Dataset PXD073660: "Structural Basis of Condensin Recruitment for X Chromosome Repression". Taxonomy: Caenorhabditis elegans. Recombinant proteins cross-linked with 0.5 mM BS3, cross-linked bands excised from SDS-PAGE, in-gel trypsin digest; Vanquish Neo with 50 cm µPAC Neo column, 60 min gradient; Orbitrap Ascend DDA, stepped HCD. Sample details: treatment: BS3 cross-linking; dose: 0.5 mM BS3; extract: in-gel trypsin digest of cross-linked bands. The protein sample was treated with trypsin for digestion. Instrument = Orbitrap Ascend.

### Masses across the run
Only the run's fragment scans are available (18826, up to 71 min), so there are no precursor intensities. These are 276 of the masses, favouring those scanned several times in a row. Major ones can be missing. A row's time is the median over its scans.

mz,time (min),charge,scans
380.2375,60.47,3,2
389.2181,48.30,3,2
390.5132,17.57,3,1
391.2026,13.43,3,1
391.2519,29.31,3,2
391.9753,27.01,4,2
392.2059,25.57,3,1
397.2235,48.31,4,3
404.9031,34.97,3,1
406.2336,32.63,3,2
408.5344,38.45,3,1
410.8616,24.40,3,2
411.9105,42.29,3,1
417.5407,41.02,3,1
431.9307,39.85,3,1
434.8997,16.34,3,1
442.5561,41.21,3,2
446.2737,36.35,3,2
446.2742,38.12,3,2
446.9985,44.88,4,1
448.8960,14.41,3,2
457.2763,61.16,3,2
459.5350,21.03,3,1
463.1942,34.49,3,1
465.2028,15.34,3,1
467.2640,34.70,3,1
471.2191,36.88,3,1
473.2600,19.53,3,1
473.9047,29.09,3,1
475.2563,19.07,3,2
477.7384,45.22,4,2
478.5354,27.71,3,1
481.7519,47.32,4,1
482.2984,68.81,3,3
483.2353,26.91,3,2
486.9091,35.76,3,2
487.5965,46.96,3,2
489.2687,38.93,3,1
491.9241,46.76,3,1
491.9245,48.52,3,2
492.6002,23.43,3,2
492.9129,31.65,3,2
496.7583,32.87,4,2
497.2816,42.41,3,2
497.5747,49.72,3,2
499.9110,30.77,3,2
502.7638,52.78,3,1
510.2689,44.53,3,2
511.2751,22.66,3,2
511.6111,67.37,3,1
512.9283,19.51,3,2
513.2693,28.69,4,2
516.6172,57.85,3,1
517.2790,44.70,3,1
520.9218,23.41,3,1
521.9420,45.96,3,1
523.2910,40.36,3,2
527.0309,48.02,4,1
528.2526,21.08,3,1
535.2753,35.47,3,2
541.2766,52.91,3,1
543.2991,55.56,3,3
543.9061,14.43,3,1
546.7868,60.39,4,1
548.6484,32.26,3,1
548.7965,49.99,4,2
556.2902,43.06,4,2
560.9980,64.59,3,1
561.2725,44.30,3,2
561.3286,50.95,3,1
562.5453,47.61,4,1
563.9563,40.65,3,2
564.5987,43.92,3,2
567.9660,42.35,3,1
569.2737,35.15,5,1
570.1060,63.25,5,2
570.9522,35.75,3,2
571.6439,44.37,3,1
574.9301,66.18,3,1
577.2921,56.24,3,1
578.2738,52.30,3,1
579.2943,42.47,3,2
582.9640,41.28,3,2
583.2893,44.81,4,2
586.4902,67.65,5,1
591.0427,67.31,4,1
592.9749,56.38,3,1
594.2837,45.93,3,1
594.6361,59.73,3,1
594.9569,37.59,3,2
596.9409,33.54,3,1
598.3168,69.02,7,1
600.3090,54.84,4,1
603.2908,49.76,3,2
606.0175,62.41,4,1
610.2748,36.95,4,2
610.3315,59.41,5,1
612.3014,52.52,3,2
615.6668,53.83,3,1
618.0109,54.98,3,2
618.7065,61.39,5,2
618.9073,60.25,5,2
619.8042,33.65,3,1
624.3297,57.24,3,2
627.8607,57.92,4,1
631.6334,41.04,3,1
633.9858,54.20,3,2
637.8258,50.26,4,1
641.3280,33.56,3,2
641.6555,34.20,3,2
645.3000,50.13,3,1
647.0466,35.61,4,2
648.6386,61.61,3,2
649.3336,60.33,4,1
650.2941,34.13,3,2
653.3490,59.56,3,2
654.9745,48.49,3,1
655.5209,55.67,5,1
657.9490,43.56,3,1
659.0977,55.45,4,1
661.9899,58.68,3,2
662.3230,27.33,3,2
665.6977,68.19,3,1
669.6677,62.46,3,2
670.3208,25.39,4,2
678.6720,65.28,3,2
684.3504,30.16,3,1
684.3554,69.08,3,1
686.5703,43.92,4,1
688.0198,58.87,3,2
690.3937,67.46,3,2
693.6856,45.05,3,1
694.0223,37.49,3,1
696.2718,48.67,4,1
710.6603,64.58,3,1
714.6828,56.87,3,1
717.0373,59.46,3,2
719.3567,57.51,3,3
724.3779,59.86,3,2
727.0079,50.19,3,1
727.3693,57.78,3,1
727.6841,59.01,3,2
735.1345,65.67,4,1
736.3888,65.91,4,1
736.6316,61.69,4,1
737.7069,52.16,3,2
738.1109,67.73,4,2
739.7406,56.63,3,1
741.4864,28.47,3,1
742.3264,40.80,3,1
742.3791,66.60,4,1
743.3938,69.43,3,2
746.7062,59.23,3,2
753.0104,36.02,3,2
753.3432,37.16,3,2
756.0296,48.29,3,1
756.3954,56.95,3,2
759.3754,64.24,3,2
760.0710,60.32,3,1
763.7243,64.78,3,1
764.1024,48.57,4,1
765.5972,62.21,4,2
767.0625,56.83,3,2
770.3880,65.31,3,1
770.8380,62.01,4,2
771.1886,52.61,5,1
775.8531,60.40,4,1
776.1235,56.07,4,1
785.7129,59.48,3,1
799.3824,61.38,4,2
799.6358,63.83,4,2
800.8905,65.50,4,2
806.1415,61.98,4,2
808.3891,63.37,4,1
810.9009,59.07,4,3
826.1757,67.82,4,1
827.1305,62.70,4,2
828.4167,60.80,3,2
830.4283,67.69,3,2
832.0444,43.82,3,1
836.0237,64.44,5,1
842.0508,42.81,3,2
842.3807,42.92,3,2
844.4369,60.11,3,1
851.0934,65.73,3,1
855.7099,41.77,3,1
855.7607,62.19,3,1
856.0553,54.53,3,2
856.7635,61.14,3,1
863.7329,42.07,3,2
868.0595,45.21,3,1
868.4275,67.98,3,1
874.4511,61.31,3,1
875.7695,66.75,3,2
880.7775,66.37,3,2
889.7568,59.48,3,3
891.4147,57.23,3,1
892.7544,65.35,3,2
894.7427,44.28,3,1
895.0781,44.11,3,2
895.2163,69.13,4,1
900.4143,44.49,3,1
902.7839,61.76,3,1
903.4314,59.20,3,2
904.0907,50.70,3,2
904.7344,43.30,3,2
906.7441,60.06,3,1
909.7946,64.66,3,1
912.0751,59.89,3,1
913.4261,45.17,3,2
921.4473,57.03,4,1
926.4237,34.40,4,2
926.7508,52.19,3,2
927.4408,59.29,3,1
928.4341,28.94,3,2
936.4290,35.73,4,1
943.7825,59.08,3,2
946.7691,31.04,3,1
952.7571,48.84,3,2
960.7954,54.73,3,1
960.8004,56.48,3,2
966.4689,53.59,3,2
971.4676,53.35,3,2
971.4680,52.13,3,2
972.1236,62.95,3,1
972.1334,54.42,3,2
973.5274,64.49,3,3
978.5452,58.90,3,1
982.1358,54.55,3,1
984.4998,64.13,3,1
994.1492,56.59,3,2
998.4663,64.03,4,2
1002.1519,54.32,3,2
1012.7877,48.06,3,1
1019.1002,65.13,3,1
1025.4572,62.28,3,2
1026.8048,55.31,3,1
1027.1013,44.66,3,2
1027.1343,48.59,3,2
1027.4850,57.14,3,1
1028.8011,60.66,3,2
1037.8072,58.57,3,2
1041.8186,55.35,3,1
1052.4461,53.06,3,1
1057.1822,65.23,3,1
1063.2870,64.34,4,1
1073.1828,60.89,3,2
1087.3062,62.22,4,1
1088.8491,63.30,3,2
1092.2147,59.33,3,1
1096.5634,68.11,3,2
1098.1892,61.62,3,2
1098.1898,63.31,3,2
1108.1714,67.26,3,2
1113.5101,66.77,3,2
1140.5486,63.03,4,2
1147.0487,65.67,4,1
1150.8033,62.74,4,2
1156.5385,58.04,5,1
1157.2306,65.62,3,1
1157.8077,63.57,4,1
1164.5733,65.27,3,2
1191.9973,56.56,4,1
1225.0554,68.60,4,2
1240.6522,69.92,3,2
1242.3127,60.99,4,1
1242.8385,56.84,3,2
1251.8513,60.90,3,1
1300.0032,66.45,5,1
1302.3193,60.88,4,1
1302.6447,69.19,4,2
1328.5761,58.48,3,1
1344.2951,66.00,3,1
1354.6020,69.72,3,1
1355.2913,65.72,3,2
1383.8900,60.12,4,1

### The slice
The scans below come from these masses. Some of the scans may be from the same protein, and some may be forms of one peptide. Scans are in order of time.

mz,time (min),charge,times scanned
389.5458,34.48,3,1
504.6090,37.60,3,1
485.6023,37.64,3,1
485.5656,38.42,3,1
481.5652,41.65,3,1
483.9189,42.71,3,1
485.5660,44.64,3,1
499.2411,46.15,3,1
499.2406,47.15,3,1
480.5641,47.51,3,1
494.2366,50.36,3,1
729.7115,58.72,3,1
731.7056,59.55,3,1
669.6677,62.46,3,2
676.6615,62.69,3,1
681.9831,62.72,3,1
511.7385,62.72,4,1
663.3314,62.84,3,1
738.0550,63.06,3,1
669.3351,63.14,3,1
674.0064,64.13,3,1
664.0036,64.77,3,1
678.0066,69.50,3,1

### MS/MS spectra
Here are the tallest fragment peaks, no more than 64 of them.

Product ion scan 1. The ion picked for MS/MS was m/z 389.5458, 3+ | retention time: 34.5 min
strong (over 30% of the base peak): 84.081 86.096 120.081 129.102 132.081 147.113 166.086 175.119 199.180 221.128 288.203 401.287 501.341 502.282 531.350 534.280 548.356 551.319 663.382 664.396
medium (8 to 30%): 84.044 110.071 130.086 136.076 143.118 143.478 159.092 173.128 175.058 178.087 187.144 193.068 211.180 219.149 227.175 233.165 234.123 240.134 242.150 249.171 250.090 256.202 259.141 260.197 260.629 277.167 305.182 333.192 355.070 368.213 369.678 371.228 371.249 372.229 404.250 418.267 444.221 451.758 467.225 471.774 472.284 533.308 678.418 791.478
Top hit: VM(+15.99)EKDFLLR
Confidence: firm, 99%
Source protein: Condensin complex subunit 1 (dpy-28, Q9U2M1)
Identified fragments: 175.119: y_1, 288.203: y_2, 401.287: y_3, 548.356: y_4, 663.382: y_5, 791.478: y_6, 534.280: y_8²⁺, 451.758: y_7-H2O²⁺, 502.282: y_8-CH4SO²⁺, 368.213: precursor-CH4SO³⁺, 84.044: immonium E-H2O, 84.081: immonium K-NH3, 86.096: immonium L/I, 120.081: immonium F

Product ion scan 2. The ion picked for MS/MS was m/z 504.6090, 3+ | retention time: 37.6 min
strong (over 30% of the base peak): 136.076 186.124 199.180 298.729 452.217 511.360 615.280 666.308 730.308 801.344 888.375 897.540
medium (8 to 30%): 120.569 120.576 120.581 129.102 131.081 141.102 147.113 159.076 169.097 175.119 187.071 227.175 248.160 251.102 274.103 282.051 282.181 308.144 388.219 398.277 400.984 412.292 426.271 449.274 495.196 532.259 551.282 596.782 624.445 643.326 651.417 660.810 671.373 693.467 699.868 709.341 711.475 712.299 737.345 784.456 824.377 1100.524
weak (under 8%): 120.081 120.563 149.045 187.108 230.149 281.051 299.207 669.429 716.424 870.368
Top hit: ILK(+57.02)VLSADYGM(+15.99)TK
Confidence: good, 90%
Source protein: Condensin complex subunit 1 (dpy-28, Q9U2M1)
Identified fragments: 147.113: y_1, 248.160: y_2, 452.217: y_4, 615.280: y_5, 308.144: y_5²⁺, 730.308: y_6, 801.344: y_7, 888.375: y_8, 1100.524: y_10, 643.326: y_11²⁺, 699.868: y_12²⁺, 227.175: b_2, 412.292: b_3, 511.360: b_4, 624.445: b_5, 711.475: b_6, 897.540: b_8, 449.274: b_8²⁺, 129.102: y_1-H2O, 230.149: y_2-H2O, 388.219: y_4-CH4SO, 551.282: y_5-CH4SO, 666.308: y_6-CH4SO, 712.299: y_6-H2O, 737.345: y_7-CH4SO, 824.377: y_8-CH4SO, 870.368: y_8-H2O, 693.467: b_6-H2O, 199.180: a_2, 131.081: internal-SA-CO, 159.076: internal-SA, 187.071: internal-AD, 274.103: internal-SAD, 299.207: internal-LK(+57.02), 398.277: internal-LK(+57.02)V, 136.076: immonium Y

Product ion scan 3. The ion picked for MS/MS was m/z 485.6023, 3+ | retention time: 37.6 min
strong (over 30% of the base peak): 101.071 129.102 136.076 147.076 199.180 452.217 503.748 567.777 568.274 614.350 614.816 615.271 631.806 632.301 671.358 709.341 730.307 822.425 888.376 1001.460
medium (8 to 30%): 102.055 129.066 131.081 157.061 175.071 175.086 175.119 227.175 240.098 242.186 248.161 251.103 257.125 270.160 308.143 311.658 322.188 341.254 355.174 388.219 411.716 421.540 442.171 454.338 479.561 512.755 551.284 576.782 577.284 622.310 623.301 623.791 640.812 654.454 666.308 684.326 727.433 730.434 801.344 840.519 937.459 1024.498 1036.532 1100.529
Compared with scan 2, the neutral mass is about 57.02 Da lighter. Recurring here: scan 2's b_2, y_2, y_4, y_5²⁺, y_6, y_7, y_8 and y_10. Shifted by that mass, divided by the ion's charge: scan 2's b_4 to 454.338, b_6 to 654.454, b_8 to 840.519, y_11²⁺ to 614.816, y_12²⁺ to 671.358.
Top hit: ILKVLSADYGM(+15.99)TK
Confidence: firm, 99%
Source protein: Condensin complex subunit 1 (dpy-28, Q9U2M1)
Identified fragments: 248.161: y_2, 452.217: y_4, 308.143: y_5²⁺, 730.307: y_6, 801.344: y_7, 888.376: y_8, 1001.460: y_9, 1100.529: y_10, 614.816: y_11²⁺, 671.358: y_12²⁺, 227.175: b_2, 454.338: b_4, 654.454: b_6, 840.519: b_8, 129.102: y_1-H2O, 388.219: y_4-CH4SO, 551.284: y_5-CH4SO, 666.308: y_6-CH4SO, 937.459: y_9-CH4SO, 1036.532: y_10-CH4SO, 199.180: a_2, 341.254: internal-LKV, 136.076: immonium Y

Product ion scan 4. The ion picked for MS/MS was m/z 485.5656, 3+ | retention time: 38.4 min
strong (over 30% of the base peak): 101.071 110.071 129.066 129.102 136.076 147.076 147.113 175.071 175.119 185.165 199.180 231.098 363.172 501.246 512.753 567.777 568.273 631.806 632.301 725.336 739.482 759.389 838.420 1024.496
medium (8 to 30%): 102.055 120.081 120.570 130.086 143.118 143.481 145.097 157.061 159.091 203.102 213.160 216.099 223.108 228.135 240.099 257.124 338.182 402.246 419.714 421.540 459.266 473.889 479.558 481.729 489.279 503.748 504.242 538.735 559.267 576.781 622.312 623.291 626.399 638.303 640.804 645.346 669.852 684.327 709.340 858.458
Top hit: unassigned

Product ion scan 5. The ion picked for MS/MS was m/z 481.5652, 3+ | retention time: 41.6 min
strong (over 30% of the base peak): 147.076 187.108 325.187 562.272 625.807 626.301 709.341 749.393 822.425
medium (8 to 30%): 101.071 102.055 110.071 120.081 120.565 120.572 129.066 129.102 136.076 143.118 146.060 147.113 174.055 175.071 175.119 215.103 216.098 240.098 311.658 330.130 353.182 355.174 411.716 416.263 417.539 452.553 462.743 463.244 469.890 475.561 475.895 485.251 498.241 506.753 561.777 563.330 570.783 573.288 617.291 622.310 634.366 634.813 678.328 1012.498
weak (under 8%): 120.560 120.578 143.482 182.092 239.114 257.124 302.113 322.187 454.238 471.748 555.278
Top hit: SSQQW(+3.99)ISHYFR
Confidence: good, 90%
Source protein: Condensin complex subunit 1 (dpy-28, Q9U2M1)
Identified fragments: 175.119: y_1, 322.187: y_2, 485.251: y_3, 622.310: y_4, 311.658: y_4²⁺, 709.341: y_5, 355.174: y_5²⁺, 822.425: y_6, 411.716: y_6²⁺, 1012.498: y_7, 506.753: y_7²⁺, 570.783: y_8²⁺, 634.813: y_9²⁺, 678.328: y_10²⁺, 452.553: y_10³⁺, 175.071: b_2, 498.241: y_7-NH3²⁺, 561.777: y_8-H2O²⁺, 562.272: y_8-NH3²⁺, 625.807: y_9-H2O²⁺, 626.301: y_9-NH3²⁺, 147.076: a_2, 475.561: precursor-H2O³⁺, 216.098: internal-SQ, 257.124: internal-QQ, 101.071: immonium Q, 110.071: immonium H, 120.081: immonium F, 136.076: immonium Y, 475.895: precursor-H2O³⁺+i

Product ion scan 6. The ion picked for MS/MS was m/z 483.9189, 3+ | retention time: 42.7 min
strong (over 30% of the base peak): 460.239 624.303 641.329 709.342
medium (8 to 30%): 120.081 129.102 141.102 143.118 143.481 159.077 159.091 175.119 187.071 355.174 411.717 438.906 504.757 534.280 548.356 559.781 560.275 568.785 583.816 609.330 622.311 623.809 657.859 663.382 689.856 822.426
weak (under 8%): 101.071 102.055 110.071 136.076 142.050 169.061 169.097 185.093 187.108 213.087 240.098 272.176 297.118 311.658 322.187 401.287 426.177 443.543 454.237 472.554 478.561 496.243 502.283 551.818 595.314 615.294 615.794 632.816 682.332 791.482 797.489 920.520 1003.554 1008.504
Relative to scan 1, this peptide measures about 283.12 Da heavier. The peaks in common include scan 1's y_1, y_3, y_4, y_5, y_6 and y_8²⁺.
Top hit: APDVM(+15.99)EKDFLLR
Confidence: firm, 99%
Source protein: Condensin complex subunit 1 (dpy-28, Q9U2M1)
Identified fragments: 175.119: y_1, 401.287: y_3, 548.356: y_4, 663.382: y_5, 791.482: y_6, 920.520: y_7, 534.280: y_8²⁺, 583.816: y_9²⁺, 641.329: y_10²⁺, 689.856: y_11²⁺, 460.239: y_11³⁺, 169.097: b_2, 1003.554: y_8-CH4SO, 502.283: y_8-CH4SO²⁺, 551.818: y_9-CH4SO²⁺, 609.330: y_10-CH4SO²⁺, 632.816: y_10-NH3²⁺, 657.859: y_11-CH4SO²⁺, 141.102: a_2, 102.055: immonium E, 120.081: immonium F

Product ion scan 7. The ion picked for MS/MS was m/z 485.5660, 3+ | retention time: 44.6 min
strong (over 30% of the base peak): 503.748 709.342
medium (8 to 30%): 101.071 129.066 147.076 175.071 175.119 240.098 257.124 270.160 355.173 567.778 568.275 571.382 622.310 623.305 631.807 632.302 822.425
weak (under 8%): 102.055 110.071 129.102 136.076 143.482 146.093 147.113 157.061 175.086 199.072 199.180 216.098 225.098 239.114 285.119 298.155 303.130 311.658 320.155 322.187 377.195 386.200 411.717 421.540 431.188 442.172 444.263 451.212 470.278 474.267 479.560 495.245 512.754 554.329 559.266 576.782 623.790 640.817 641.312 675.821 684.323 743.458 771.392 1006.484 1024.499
Against scan 5, the neutral mass is about 12.00 Da heavier. Recurring here: that scan's y_1, y_2, y_4, y_4²⁺, y_5, y_5²⁺, y_6 and y_6²⁺. Shifted by that mass, divided by the ion's charge: scan 5's y_7 to 1024.499, y_7²⁺ to 512.754, y_8²⁺ to 576.782, y_9²⁺ to 640.817, y_10²⁺ to 684.323.
Top hit: SSQQW(+15.99)ISHYFR
Confidence: good, 90%
Source protein: Condensin complex subunit 1 (dpy-28, Q9U2M1)
Identified fragments: 175.119: y_1, 322.187: y_2, 622.310: y_4, 311.658: y_4²⁺, 709.342: y_5, 355.173: y_5²⁺, 822.425: y_6, 411.717: y_6²⁺, 1024.499: y_7, 512.754: y_7²⁺, 576.782: y_8²⁺, 640.817: y_9²⁺, 684.323: y_10²⁺, 175.071: b_2, 303.130: b_3, 431.188: b_4, 1006.484: y_7-H2O, 503.748: y_7-H2O²⁺, 567.778: y_8-H2O²⁺, 568.275: y_8-NH3²⁺, 631.807: y_9-H2O²⁺, 632.302: y_9-NH3²⁺, 675.821: y_10-NH3²⁺, 157.061: b_2-H2O, 285.119: b_3-H2O, 147.076: a_2, 479.560: precursor-H2O³⁺, 216.098: internal-SQ, 225.098: internal-SH, 257.124: internal-QQ, 101.071: immonium Q, 110.071: immonium H, 136.076: immonium Y

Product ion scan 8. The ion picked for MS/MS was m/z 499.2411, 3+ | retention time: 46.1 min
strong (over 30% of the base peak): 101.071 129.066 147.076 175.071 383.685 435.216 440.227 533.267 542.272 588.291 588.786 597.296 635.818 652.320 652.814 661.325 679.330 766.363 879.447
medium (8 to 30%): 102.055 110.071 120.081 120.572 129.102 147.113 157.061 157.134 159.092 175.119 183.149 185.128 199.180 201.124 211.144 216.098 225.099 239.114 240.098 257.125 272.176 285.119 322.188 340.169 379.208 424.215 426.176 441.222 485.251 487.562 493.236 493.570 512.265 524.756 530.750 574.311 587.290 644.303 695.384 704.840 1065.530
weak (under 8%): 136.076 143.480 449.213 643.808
Compared with scan 7, the neutral mass is about 41.03 Da heavier. The peaks in common include scan 7's b_2, y_1 and y_2. Shifted by that mass, divided by the ion's charge: that scan's y_7 to 1065.530, y_7²⁺ to 533.267, y_8²⁺ to 597.296, y_9²⁺ to 661.325, y_10²⁺ to 704.840.
Top hit: SSQQWISH(+57.02)YFR
Confidence: fair, 65%
Close rivals: none of these (speculative, 35%)
Source protein: Condensin complex subunit 1 (dpy-28, Q9U2M1), if the peptide is right
Identified fragments: 175.119: y_1, 322.188: y_2, 485.251: y_3, 679.330: y_4, 340.169: y_4²⁺, 766.363: y_5, 383.685: y_5²⁺, 879.447: y_6, 440.227: y_6²⁺, 1065.530: y_7, 533.267: y_7²⁺, 597.296: y_8²⁺, 661.325: y_9²⁺, 441.222: y_9³⁺, 704.840: y_10²⁺, 175.071: b_2, 524.756: y_7-NH3²⁺, 588.291: y_8-H2O²⁺, 588.786: y_8-NH3²⁺, 652.320: y_9-H2O²⁺, 652.814: y_9-NH3²⁺, 157.061: b_2-H2O, 285.119: b_3-H2O, 147.076: a_2, 493.236: precursor-H2O³⁺, 493.570: precursor-NH3³⁺, 201.124: internal-IS, 216.098: internal-SQ, 257.125: internal-QQ, 101.071: immonium Q, 110.071: immonium H, 120.081: immonium F, 136.076: immonium Y, 159.092: immonium W

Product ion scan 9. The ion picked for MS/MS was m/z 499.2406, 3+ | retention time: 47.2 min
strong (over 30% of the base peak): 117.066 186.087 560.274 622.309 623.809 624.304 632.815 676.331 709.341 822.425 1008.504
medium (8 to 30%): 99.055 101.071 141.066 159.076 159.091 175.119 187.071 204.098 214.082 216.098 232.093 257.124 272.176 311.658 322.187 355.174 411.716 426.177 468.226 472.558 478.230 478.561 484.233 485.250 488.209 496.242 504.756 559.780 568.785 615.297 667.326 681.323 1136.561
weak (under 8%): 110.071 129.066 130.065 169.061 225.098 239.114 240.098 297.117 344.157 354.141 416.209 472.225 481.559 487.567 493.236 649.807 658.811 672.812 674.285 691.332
Against scan 7, the neutral mass is about 41.02 Da heavier. Shared peaks include that scan's y_1, y_2, y_4, y_4²⁺, y_5, y_5²⁺, y_6 and y_6²⁺.
Top hit: (+57.02)-SSQQWISHYFR
Confidence: good, 85%
Close rivals: none of these (speculative, 15%)
Source protein: Condensin complex subunit 1 (dpy-28, Q9U2M1)
Identified fragments: 175.119: y_1, 322.187: y_2, 485.250: y_3, 622.309: y_4, 311.658: y_4²⁺, 709.341: y_5, 355.174: y_5²⁺, 822.425: y_6, 411.716: y_6²⁺, 1008.504: y_7, 504.756: y_7²⁺, 1136.561: y_8, 568.785: y_8²⁺, 632.815: y_9²⁺, 676.331: y_10²⁺, 232.093: b_2, 488.209: b_4, 674.285: b_5, 468.226: y_3-NH3, 691.332: y_5-H2O, 496.242: y_7-NH3²⁺, 559.780: y_8-H2O²⁺, 560.274: y_8-NH3²⁺, 623.809: y_9-H2O²⁺, 624.304: y_9-NH3²⁺, 667.326: y_10-H2O²⁺, 214.082: b_2-H2O, 117.066: a_1, 204.098: a_2, 493.236: precursor-H2O³⁺, 216.098: internal-SQ, 225.098: internal-SH, 257.124: internal-QQ, 344.157: internal-SQQ, 101.071: immonium Q, 110.071: immonium H, 159.091: immonium W

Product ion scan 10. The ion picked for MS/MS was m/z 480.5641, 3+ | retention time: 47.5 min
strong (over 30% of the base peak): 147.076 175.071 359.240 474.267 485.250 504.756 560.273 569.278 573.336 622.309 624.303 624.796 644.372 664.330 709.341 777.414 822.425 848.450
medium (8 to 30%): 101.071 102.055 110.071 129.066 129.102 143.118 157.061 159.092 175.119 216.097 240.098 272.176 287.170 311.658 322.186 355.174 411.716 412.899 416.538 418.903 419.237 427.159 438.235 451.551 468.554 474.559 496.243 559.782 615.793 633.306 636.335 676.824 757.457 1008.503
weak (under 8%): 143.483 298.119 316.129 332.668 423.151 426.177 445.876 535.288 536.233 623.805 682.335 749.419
Against scan 9, the neutral mass is about 56.03 Da lighter. The peaks in common include scan 9's y_4, y_4²⁺, y_5, y_5²⁺, y_6, y_6²⁺, y_7 and y_7²⁺.
Top hit: SSQQ(+0.98)WISHYFR
Confidence: good, 90%
Close rivals: SSQ(+0.98)QWISHYFR (speculative, 5%)
Positional isomers that this scan does not fully resolve.
Source protein: Condensin complex subunit 1 (dpy-28, Q9U2M1)
Identified fragments (first sequence): 175.119: y_1, 322.186: y_2, 485.250: y_3, 622.309: y_4, 311.658: y_4²⁺, 709.341: y_5, 355.174: y_5²⁺, 822.425: y_6, 411.716: y_6²⁺, 1008.503: y_7, 504.756: y_7²⁺, 569.278: y_8²⁺, 633.306: y_9²⁺, 676.824: y_10²⁺, 451.551: y_10³⁺, 175.071: b_2, 496.243: y_7-NH3²⁺, 560.273: y_8-H2O²⁺, 624.303: y_9-H2O²⁺, 624.796: y_9-NH3²⁺, 157.061: b_2-H2O, 147.076: a_2, 474.559: precursor-H2O³⁺, 216.097: internal-SQ, 316.129: internal-Q(+0.98)W, 101.071: immonium Q, 110.071: immonium H, 159.092: immonium W

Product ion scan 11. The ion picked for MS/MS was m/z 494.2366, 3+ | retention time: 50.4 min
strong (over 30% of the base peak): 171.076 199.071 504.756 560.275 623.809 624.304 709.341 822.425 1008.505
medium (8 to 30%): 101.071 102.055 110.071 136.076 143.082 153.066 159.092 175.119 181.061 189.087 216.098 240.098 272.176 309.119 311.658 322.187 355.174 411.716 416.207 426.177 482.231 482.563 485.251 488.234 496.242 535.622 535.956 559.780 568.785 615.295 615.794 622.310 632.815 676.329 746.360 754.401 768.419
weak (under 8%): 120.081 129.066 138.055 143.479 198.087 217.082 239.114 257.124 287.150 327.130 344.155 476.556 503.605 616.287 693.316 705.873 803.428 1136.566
Against scan 9, this peptide measures about 15.01 Da lighter. Shared peaks include scan 9's y_6, y_6²⁺, y_7, y_7²⁺, y_8, y_8²⁺, y_9²⁺ and y_10²⁺. Moved by the same mass: that scan's b_2 to 217.082.
Top hit: (+42.01)-SSQQWISHYFR
Confidence: good, 85%
Close rivals: none of these (speculative, 15%)
Source protein: Condensin complex subunit 1 (dpy-28, Q9U2M1)
Identified fragments: 175.119: y_1, 322.187: y_2, 485.251: y_3, 622.310: y_4, 311.658: y_4²⁺, 709.341: y_5, 355.174: y_5²⁺, 822.425: y_6, 411.716: y_6²⁺, 1008.505: y_7, 504.756: y_7²⁺, 1136.566: y_8, 568.785: y_8²⁺, 632.815: y_9²⁺, 676.329: y_10²⁺, 217.082: b_2, 496.242: y_7-NH3²⁺, 559.780: y_8-H2O²⁺, 560.275: y_8-NH3²⁺, 623.809: y_9-H2O²⁺, 624.304: y_9-NH3²⁺, 199.071: b_2-H2O, 327.130: b_3-H2O, 102.055: a_1, 189.087: a_2, 488.234: precursor-H2O³⁺, 198.087: internal-SQ-H2O, 216.098: internal-SQ, 257.124: internal-QQ, 344.155: internal-SQQ, 101.071: immonium Q, 110.071: immonium H, 120.081: immonium F, 136.076: immonium Y, 159.092: immonium W

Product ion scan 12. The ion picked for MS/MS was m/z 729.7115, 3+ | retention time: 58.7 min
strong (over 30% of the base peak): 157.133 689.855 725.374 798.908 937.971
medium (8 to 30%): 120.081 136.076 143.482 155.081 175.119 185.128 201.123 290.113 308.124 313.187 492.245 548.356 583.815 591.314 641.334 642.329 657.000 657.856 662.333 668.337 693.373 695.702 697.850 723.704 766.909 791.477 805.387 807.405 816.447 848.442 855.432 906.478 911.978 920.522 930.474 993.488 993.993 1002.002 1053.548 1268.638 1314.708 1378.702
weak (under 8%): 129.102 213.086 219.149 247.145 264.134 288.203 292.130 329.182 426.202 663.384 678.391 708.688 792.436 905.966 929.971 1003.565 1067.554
Top hit: none found

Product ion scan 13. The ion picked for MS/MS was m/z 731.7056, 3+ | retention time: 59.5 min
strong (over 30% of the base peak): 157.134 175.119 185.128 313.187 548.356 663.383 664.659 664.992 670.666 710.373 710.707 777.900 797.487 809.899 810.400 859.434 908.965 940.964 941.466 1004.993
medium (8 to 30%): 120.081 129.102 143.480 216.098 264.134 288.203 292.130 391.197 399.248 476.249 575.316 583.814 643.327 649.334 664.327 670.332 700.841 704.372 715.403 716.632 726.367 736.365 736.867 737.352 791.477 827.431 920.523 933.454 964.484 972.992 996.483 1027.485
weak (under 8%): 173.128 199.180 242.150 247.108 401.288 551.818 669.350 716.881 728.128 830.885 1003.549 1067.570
Compared with scan 6, the neutral mass is about 743.36 Da heavier. The peaks in common include scan 6's y_1, y_3, y_4, y_5, y_6, y_7 and y_9²⁺.
Top hit: AIQYVFAPDVM(+15.99)EKDFLLR, carrying a sodium ion in place of a proton (+21.982 Da) at an undetermined site
Confidence: good, 90%
Source protein: Condensin complex subunit 1 (dpy-28, Q9U2M1)
Identified fragments: 175.119: y_1, 288.203: y_2, 401.288: y_3, 548.356: y_4, 663.383: y_5, 791.477: y_6, 920.523: y_7, 583.814: y_9²⁺, 700.841: y_11²⁺, 736.365: y_12²⁺, 809.899: y_13²⁺, 859.434: y_14²⁺, 940.964: y_15²⁺, 1004.993: y_16²⁺, 670.332: y_16³⁺, 185.128: b_2, 313.187: b_3, 476.249: b_4, 575.316: b_5, 1027.485: b_9, 551.818: y_9-CH4SO²⁺, 777.900: y_13-CH4SO²⁺, 827.431: y_14-CH4SO²⁺, 908.965: y_15-CH4SO²⁺, 972.992: y_16-CH4SO²⁺, 996.483: y_16-NH3²⁺, 704.372: b_6-H2O, 157.134: a_2, 710.373: precursor-CH4SO³⁺, 242.150: internal-IQ, 264.134: internal-QY-CO, 292.130: internal-QY, 391.197: internal-QYV, 120.081: immonium F, 670.666: y_16³⁺+i, 710.707: precursor-CH4SO³⁺+i, 736.867: y_12²⁺+i, 810.400: y_13²⁺+i, 941.466: y_15²⁺+i

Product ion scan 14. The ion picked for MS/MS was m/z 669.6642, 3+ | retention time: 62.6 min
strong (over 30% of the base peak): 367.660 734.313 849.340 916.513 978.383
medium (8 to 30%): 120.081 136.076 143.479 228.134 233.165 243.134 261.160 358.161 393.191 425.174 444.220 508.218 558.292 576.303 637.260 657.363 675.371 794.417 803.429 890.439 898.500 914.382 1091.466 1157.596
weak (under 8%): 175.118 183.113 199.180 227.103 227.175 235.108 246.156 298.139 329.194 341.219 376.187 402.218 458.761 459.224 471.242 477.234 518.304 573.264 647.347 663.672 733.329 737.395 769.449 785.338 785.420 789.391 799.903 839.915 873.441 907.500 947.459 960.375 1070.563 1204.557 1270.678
Top hit: FLDTVVQLLEDPEN(+0.98)M(+15.99)AR
Confidence: firm, 99%
Source protein: Condensin complex subunit 1 (dpy-28, Q9U2M1)
Identified fragments: 175.118: y_1, 246.156: y_2, 393.191: y_3, 508.218: y_4, 637.260: y_5, 734.313: y_6, 367.660: y_6²⁺, 849.340: y_7, 425.174: y_7²⁺, 978.383: y_8, 1091.466: y_9, 1204.557: y_10, 261.160: b_2, 376.187: b_3, 477.234: b_4, 576.303: b_5, 675.371: b_6, 803.429: b_7, 916.513: b_8, 329.194: y_3-CH4SO, 444.220: y_4-CH4SO, 573.264: y_5-CH4SO, 785.338: y_7-CH4SO, 914.382: y_8-CH4SO, 960.375: y_8-H2O, 459.224: b_4-H2O, 558.292: b_5-H2O, 657.363: b_6-H2O, 785.420: b_7-H2O, 898.500: b_8-H2O, 233.165: a_2, 199.180: internal-LL-CO, 227.103: internal-PE, 227.175: internal-LL, 228.134: internal-VQ, 243.134: internal-LE, 341.219: internal-VQL, 358.161: internal-LED, 471.242: internal-LLED, 120.081: immonium F

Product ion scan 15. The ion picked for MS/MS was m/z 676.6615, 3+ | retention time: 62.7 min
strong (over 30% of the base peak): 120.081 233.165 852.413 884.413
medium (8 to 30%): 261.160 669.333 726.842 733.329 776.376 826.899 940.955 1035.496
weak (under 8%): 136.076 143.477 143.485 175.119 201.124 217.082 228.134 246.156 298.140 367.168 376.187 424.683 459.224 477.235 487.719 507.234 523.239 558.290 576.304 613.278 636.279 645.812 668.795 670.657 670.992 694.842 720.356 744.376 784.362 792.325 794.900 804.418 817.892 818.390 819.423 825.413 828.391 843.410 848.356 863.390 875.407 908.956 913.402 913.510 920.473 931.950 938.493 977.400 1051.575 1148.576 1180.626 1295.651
Top hit: none found

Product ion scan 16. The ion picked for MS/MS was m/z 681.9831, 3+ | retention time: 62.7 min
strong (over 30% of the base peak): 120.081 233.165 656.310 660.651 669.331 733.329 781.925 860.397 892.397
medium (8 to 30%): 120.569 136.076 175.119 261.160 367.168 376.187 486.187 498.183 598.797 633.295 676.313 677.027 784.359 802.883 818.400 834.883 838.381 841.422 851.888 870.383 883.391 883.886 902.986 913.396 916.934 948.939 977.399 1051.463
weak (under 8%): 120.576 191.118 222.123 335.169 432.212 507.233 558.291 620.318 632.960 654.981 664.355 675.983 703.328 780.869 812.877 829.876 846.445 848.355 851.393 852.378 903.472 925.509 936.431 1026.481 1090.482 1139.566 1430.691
Top hit: no confident match

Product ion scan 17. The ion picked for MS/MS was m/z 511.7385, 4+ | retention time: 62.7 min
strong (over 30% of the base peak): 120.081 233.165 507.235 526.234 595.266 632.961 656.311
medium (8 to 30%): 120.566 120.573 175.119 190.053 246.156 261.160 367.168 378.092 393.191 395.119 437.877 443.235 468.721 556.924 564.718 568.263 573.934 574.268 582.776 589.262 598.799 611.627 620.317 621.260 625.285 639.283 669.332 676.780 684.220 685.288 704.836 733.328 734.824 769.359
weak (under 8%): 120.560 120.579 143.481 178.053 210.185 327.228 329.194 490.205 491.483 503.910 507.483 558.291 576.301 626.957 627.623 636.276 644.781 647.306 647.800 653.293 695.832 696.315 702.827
Relative to scan 14, the neutral mass is about 36.95 Da heavier. Recurring here: that scan's b_2, b_5, y_1, y_2 and y_3.
Top hit: FLDTVVQLLEDPENM(+15.99)AR plus a calcium ion in place of two protons (+37.947 Da), site not determined
Confidence: good, 90%
Source protein: Condensin complex subunit 1 (dpy-28, Q9U2M1)
Identified fragments: 175.119: y_1, 246.156: y_2, 393.191: y_3, 507.235: y_4, 636.276: y_5, 733.328: y_6, 367.168: y_6²⁺, 564.718: y_9²⁺, 621.260: y_10²⁺, 685.288: y_11²⁺, 734.824: y_12²⁺, 261.160: b_2, 576.301: b_5, 329.194: y_3-CH4SO, 443.235: y_4-CH4SO, 490.205: y_4-NH3, 669.332: y_6-CH4SO, 589.262: y_10-CH4SO²⁺, 653.293: y_11-CH4SO²⁺, 676.780: y_11-NH3²⁺, 702.827: y_12-CH4SO²⁺, 558.291: b_5-H2O, 233.165: a_2, 507.483: precursor-NH3⁴⁺, 120.081: immonium F

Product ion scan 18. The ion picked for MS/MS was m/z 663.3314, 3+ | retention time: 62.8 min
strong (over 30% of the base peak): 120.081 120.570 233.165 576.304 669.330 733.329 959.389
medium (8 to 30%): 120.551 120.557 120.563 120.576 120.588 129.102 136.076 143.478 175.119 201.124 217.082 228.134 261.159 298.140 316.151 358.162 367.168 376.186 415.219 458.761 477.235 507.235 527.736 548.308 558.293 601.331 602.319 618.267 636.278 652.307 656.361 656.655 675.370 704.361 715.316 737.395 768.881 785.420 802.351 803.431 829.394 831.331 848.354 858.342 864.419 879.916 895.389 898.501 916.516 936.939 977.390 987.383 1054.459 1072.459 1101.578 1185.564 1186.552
Against scan 14, the neutral mass is about 19.00 Da lighter. Shared peaks include that scan's b_2, b_3, b_4, b_5, b_6, b_7, b_8 and y_1. Shifted by that mass: scan 14's y_8 to 959.389, y_10 to 1185.564.
Top hit: FLDTVVQLLE(-18.01)DPENM(+15.99)AR
Confidence: good, 90%
Source protein: Condensin complex subunit 1 (dpy-28, Q9U2M1)
Identified fragments: 175.119: y_1, 507.235: y_4, 636.278: y_5, 733.329: y_6, 367.168: y_6²⁺, 848.354: y_7, 959.389: y_8, 1185.564: y_10, 864.419: y_15²⁺, 261.159: b_2, 376.186: b_3, 477.235: b_4, 576.304: b_5, 675.370: b_6, 803.431: b_7, 916.516: b_8, 618.267: y_5-H2O, 669.330: y_6-CH4SO, 715.316: y_6-H2O, 358.162: y_6-H2O²⁺, 831.331: y_7-NH3, 895.389: y_8-CH4SO, 1054.459: y_9-H2O, 527.736: y_9-H2O²⁺, 558.293: b_5-H2O, 785.420: b_7-H2O, 898.501: b_8-H2O, 233.165: a_2, 548.308: a_5, 201.124: internal-TV, 217.082: internal-DT, 228.134: internal-VQ, 298.140: internal-DTV-H2O, 316.151: internal-DTV, 415.219: internal-DTVV, 120.081: immonium F

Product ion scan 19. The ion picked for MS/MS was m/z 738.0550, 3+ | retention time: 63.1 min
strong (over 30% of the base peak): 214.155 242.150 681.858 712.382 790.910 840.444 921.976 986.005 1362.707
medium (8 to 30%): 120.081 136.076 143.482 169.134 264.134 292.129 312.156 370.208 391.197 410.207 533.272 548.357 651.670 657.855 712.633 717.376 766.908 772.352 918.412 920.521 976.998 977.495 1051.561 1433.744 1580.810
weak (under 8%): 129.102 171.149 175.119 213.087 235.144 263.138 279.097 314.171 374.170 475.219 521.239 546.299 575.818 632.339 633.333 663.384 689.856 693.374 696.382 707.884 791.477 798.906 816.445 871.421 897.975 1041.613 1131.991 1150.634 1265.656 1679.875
Relative to scan 13, the neutral mass is about 19.05 Da heavier. Shared peaks include scan 13's y_1, y_4, y_5, y_6 and y_7.
Top hit: (+57.02)-AIQYVFAPDVMEKDFLLR
Confidence: tentative, 60%
Close rivals: none of these (tentative, 40%)
Source protein: Condensin complex subunit 1 (dpy-28, Q9U2M1), if the peptide is right
Identified fragments: 175.119: y_1, 548.357: y_4, 663.384: y_5, 791.477: y_6, 920.521: y_7, 1051.561: y_8, 1150.634: y_9, 575.818: y_9²⁺, 1265.656: y_10, 633.333: y_10²⁺, 1362.707: y_11, 681.858: y_11²⁺, 1433.744: y_12, 717.376: y_12²⁺, 1580.810: y_13, 790.910: y_13²⁺, 1679.875: y_14, 840.444: y_14²⁺, 921.976: y_15²⁺, 986.005: y_16²⁺, 242.150: b_2, 370.208: b_3, 533.272: b_4, 632.339: b_5, 976.998: y_16-H2O²⁺, 977.495: y_16-NH3²⁺, 214.155: a_2, 213.087: internal-PD, 235.144: internal-YV-CO, 263.138: internal-YV, 264.134: internal-QY-CO, 292.129: internal-QY, 312.156: internal-PDV, 391.197: internal-QYV, 410.207: internal-YVF, 120.081: immonium F, 136.076: immonium Y

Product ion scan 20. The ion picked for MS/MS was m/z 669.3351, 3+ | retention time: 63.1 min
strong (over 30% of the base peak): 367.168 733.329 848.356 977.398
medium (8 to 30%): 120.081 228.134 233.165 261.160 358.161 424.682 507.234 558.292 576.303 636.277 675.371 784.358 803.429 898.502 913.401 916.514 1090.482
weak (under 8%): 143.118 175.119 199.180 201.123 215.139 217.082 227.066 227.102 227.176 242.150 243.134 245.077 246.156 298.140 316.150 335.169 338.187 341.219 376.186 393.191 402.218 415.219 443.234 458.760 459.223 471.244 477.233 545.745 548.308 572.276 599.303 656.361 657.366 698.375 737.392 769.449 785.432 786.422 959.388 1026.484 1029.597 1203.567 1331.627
Against scan 14, the neutral mass is about 0.99 Da lighter. The peaks in common include that scan's b_4, b_5, b_6, b_7, b_8, y_1, y_2 and y_3. Moved by the same mass, divided by the ion's charge: scan 14's y_4 to 507.234, y_5 to 636.277, y_6 to 733.329, y_6²⁺ to 367.168, y_7 to 848.356.
Top hit: FLDTVVQLLEDPENM(+15.99)AR
Confidence: firm, 99%
Source protein: Condensin complex subunit 1 (dpy-28, Q9U2M1)
Identified fragments: 175.119: y_1, 246.156: y_2, 393.191: y_3, 507.234: y_4, 636.277: y_5, 733.329: y_6, 367.168: y_6²⁺, 848.356: y_7, 424.682: y_7²⁺, 977.398: y_8, 1090.482: y_9, 545.745: y_9²⁺, 1203.567: y_10, 1331.627: y_11, 261.160: b_2, 376.186: b_3, 477.233: b_4, 576.303: b_5, 675.371: b_6, 803.429: b_7, 916.514: b_8, 1029.597: b_9, 443.234: y_4-CH4SO, 572.276: y_5-CH4SO, 335.169: y_6-CH4SO²⁺, 358.161: y_6-H2O²⁺, 784.358: y_7-CH4SO, 913.401: y_8-CH4SO, 959.388: y_8-H2O, 1026.484: y_9-CH4SO, 459.223: b_4-H2O, 558.292: b_5-H2O, 657.366: b_6-H2O, 898.502: b_8-H2O, 233.165: a_2, 548.308: a_5, 199.180: internal-LL-CO, 201.123: internal-TV, 215.139: internal-LE-CO, 217.082: internal-DT, 227.066: internal-ED-H2O, 227.102: internal-PE, 227.176: internal-LL, 228.134: internal-VQ, 242.150: internal-QL, 243.134: internal-LE, 245.077: internal-ED, 298.140: internal-DTV-H2O, 316.150: internal-DTV, 341.219: internal-VQL, 415.219: internal-DTVV, 471.244: internal-LLED, 120.081: immonium F

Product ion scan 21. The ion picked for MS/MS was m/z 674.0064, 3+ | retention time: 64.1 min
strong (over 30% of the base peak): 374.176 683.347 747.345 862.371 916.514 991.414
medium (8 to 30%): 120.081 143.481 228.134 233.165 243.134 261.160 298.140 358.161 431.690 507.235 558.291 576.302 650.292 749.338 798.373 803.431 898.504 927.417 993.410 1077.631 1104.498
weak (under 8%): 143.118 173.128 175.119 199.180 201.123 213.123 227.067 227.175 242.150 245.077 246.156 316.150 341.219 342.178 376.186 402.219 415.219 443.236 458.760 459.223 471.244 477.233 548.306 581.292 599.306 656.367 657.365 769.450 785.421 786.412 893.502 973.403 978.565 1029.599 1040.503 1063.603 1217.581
Against scan 20, this peptide measures about 14.01 Da heavier. The peaks in common include scan 20's b_4, b_5, b_7, b_8, b_9, y_1, y_2 and y_4. Shifted by that mass, divided by the ion's charge: scan 20's y_5 to 650.292, y_6 to 747.345, y_6²⁺ to 374.176, y_7 to 862.371, y_7²⁺ to 431.690.
Top hit: FLDTVVQLLEDPE(+14.02)NM(+15.99)AR
Confidence: good, 90%
Source protein: Condensin complex subunit 1 (dpy-28, Q9U2M1)
Identified fragments: 175.119: y_1, 246.156: y_2, 507.235: y_4, 650.292: y_5, 747.345: y_6, 374.176: y_6²⁺, 862.371: y_7, 431.690: y_7²⁺, 991.414: y_8, 1104.498: y_9, 1217.581: y_10, 261.160: b_2, 376.186: b_3, 477.233: b_4, 576.302: b_5, 803.431: b_7, 916.514: b_8, 1029.599: b_9, 443.236: y_4-CH4SO, 683.347: y_6-CH4SO, 342.178: y_6-CH4SO²⁺, 798.373: y_7-CH4SO, 927.417: y_8-CH4SO, 973.403: y_8-H2O, 1040.503: y_9-CH4SO, 459.223: b_4-H2O, 558.291: b_5-H2O, 657.365: b_6-H2O, 785.421: b_7-H2O, 898.504: b_8-H2O, 233.165: a_2, 548.306: a_5, 173.128: internal-TV-CO, 199.180: internal-LL-CO, 201.123: internal-TV, 227.067: internal-ED-H2O, 227.175: internal-LL, 228.134: internal-VQ, 242.150: internal-QL, 243.134: internal-LE, 245.077: internal-ED, 298.140: internal-DTV-H2O, 316.150: internal-DTV, 341.219: internal-VQL, 358.161: internal-LED, 415.219: internal-DTVV, 471.244: internal-LLED, 120.081: immonium F

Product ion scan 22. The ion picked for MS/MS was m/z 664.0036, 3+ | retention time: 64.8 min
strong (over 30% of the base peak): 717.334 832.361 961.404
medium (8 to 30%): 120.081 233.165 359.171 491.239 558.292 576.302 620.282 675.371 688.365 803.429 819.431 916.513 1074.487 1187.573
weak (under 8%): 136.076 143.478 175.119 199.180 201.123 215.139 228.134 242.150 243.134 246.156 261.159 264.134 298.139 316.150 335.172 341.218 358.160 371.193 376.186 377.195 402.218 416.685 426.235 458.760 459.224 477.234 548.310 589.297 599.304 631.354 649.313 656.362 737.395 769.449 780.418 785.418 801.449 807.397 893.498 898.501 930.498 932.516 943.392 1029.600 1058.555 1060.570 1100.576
Against scan 20, this peptide measures about 15.99 Da lighter. Recurring here: scan 20's b_4, b_5, b_6, b_7, b_8, b_9, y_1 and y_2. Moved by the same mass, divided by the ion's charge: scan 20's y_3 to 377.195, y_4 to 491.239, y_5 to 620.282, y_6 to 717.334, y_6²⁺ to 359.171.
Top hit: FLDTVVQLLEDPENMAR
Confidence: firm, 99%
Source protein: Condensin complex subunit 1 (dpy-28, Q9U2M1)
Identified fragments: 175.119: y_1, 246.156: y_2, 377.195: y_3, 491.239: y_4, 620.282: y_5, 717.334: y_6, 359.171: y_6²⁺, 832.361: y_7, 416.685: y_7²⁺, 961.404: y_8, 1074.487: y_9, 1187.573: y_10, 261.159: b_2, 376.186: b_3, 477.234: b_4, 576.302: b_5, 675.371: b_6, 803.429: b_7, 916.513: b_8, 1029.600: b_9, 943.392: y_8-H2O, 649.313: y_11-H2O²⁺, 459.224: b_4-H2O, 558.292: b_5-H2O, 785.418: b_7-H2O, 898.501: b_8-H2O, 233.165: a_2, 548.310: a_5, 201.123: internal-TV, 215.139: internal-LE-CO, 228.134: internal-VQ, 242.150: internal-QL, 243.134: internal-LE, 298.139: internal-DTV-H2O, 316.150: internal-DTV, 341.218: internal-VQL, 358.160: internal-LED, 120.081: immonium F

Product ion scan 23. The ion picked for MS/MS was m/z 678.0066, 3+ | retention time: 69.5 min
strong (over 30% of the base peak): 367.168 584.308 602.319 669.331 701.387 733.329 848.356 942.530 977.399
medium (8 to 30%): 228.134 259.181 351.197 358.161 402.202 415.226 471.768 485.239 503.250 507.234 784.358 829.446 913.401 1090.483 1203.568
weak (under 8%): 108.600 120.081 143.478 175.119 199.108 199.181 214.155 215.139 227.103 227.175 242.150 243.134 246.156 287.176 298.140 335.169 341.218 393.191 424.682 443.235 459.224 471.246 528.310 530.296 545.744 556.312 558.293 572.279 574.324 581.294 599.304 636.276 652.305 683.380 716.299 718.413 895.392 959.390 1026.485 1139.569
Compared with scan 20, this peptide measures about 26.01 Da heavier. Shared peaks include that scan's y_6, y_6²⁺, y_7, y_7²⁺, y_8, y_9, y_9²⁺ and y_10. Moved by the same mass: scan 20's b_2 to 287.176, b_3 to 402.202, b_4 to 503.250, b_5 to 602.319, b_6 to 701.387.
Top hit: (+26.02)-FLDTVVQLLEDPENM(+15.99)AR
Confidence: good, 85%
Close rivals: none of these (speculative, 15%)
Source protein: Condensin complex subunit 1 (dpy-28, Q9U2M1)
Identified fragments: 175.119: y_1, 246.156: y_2, 393.191: y_3, 507.234: y_4, 636.276: y_5, 733.329: y_6, 367.168: y_6²⁺, 848.356: y_7, 424.682: y_7²⁺, 977.399: y_8, 1090.483: y_9, 545.744: y_9²⁺, 1203.568: y_10, 287.176: b_2, 402.202: b_3, 503.250: b_4, 602.319: b_5, 701.387: b_6, 829.446: b_7, 942.530: b_8, 443.235: y_4-CH4SO, 572.279: y_5-CH4SO, 669.331: y_6-CH4SO, 716.299: y_6-NH3, 335.169: y_6-CH4SO²⁺, 358.161: y_6-H2O²⁺, 784.358: y_7-CH4SO, 913.401: y_8-CH4SO, 959.390: y_8-H2O, 1026.485: y_9-CH4SO, 1139.569: y_10-CH4SO, 485.239: b_4-H2O, 584.308: b_5-H2O, 683.380: b_6-H2O, 259.181: a_2, 574.324: a_5, 199.108: internal-PE-CO, 199.181: internal-LL-CO, 214.155: internal-QL-CO, 215.139: internal-LE-CO, 227.103: internal-PE, 227.175: internal-LL, 228.134: internal-VQ, 242.150: internal-QL, 243.134: internal-LE, 341.218: internal-VQL, 471.246: internal-LLED, 120.081: immonium F

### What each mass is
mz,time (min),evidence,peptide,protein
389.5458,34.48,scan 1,VM(+15.99)EKDFLLR,dpy-28
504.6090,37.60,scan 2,ILK(+57.02)VLSADYGM(+15.99)TK,dpy-28
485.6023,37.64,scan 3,ILKVLSADYGM(+15.99)TK,dpy-28
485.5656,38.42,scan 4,unlabelled,-
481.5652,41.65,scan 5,SSQQW(+3.99)ISHYFR,dpy-28
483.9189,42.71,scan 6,APDVM(+15.99)EKDFLLR,dpy-28
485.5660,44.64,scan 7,SSQQW(+15.99)ISHYFR,dpy-28
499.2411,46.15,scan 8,SSQQWISH(+57.02)YFR (uncertain),"dpy-28, if the peptide is right"
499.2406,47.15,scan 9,(+57.02)-SSQQWISHYFR,dpy-28
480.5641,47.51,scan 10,SSQQ(+0.98)WISHYFR (site uncertain),dpy-28
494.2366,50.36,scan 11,(+42.01)-SSQQWISHYFR,dpy-28
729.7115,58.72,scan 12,unlabelled,-
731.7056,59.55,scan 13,AIQYVFAPDVM(+15.99)EKDFLLR + a sodium ion in place of a proton (+21.982 Da) (site open),dpy-28
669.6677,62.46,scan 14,FLDTVVQLLEDPEN(+0.98)M(+15.99)AR,dpy-28
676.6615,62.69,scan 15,unlabelled,-
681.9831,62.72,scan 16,unlabelled,-
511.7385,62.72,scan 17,FLDTVVQLLEDPENM(+15.99)AR with a calcium ion in place of two protons (+37.947 Da); the site is not settled,dpy-28
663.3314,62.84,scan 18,FLDTVVQLLE(-18.01)DPENM(+15.99)AR,dpy-28
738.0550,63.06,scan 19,(+57.02)-AIQYVFAPDVMEKDFLLR (uncertain),"dpy-28, if the peptide is right"
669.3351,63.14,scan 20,FLDTVVQLLEDPENM(+15.99)AR,dpy-28
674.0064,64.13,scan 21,FLDTVVQLLEDPE(+14.02)NM(+15.99)AR,dpy-28
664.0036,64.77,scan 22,FLDTVVQLLEDPENMAR,dpy-28
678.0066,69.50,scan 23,(+26.02)-FLDTVVQLLEDPENM(+15.99)AR,dpy-28

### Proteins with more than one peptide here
- Scans 1, 2, 3, 5, 6, 7, 9, 10, 11, 13, 14, 17, 18, 20, 21, 22 and 23: 6 peptides of Condensin complex subunit 1 (dpy-28, Q9U2M1). These scans cover residues 230-288 of its 1499 residues. Scans 8 and 19 may belong here too.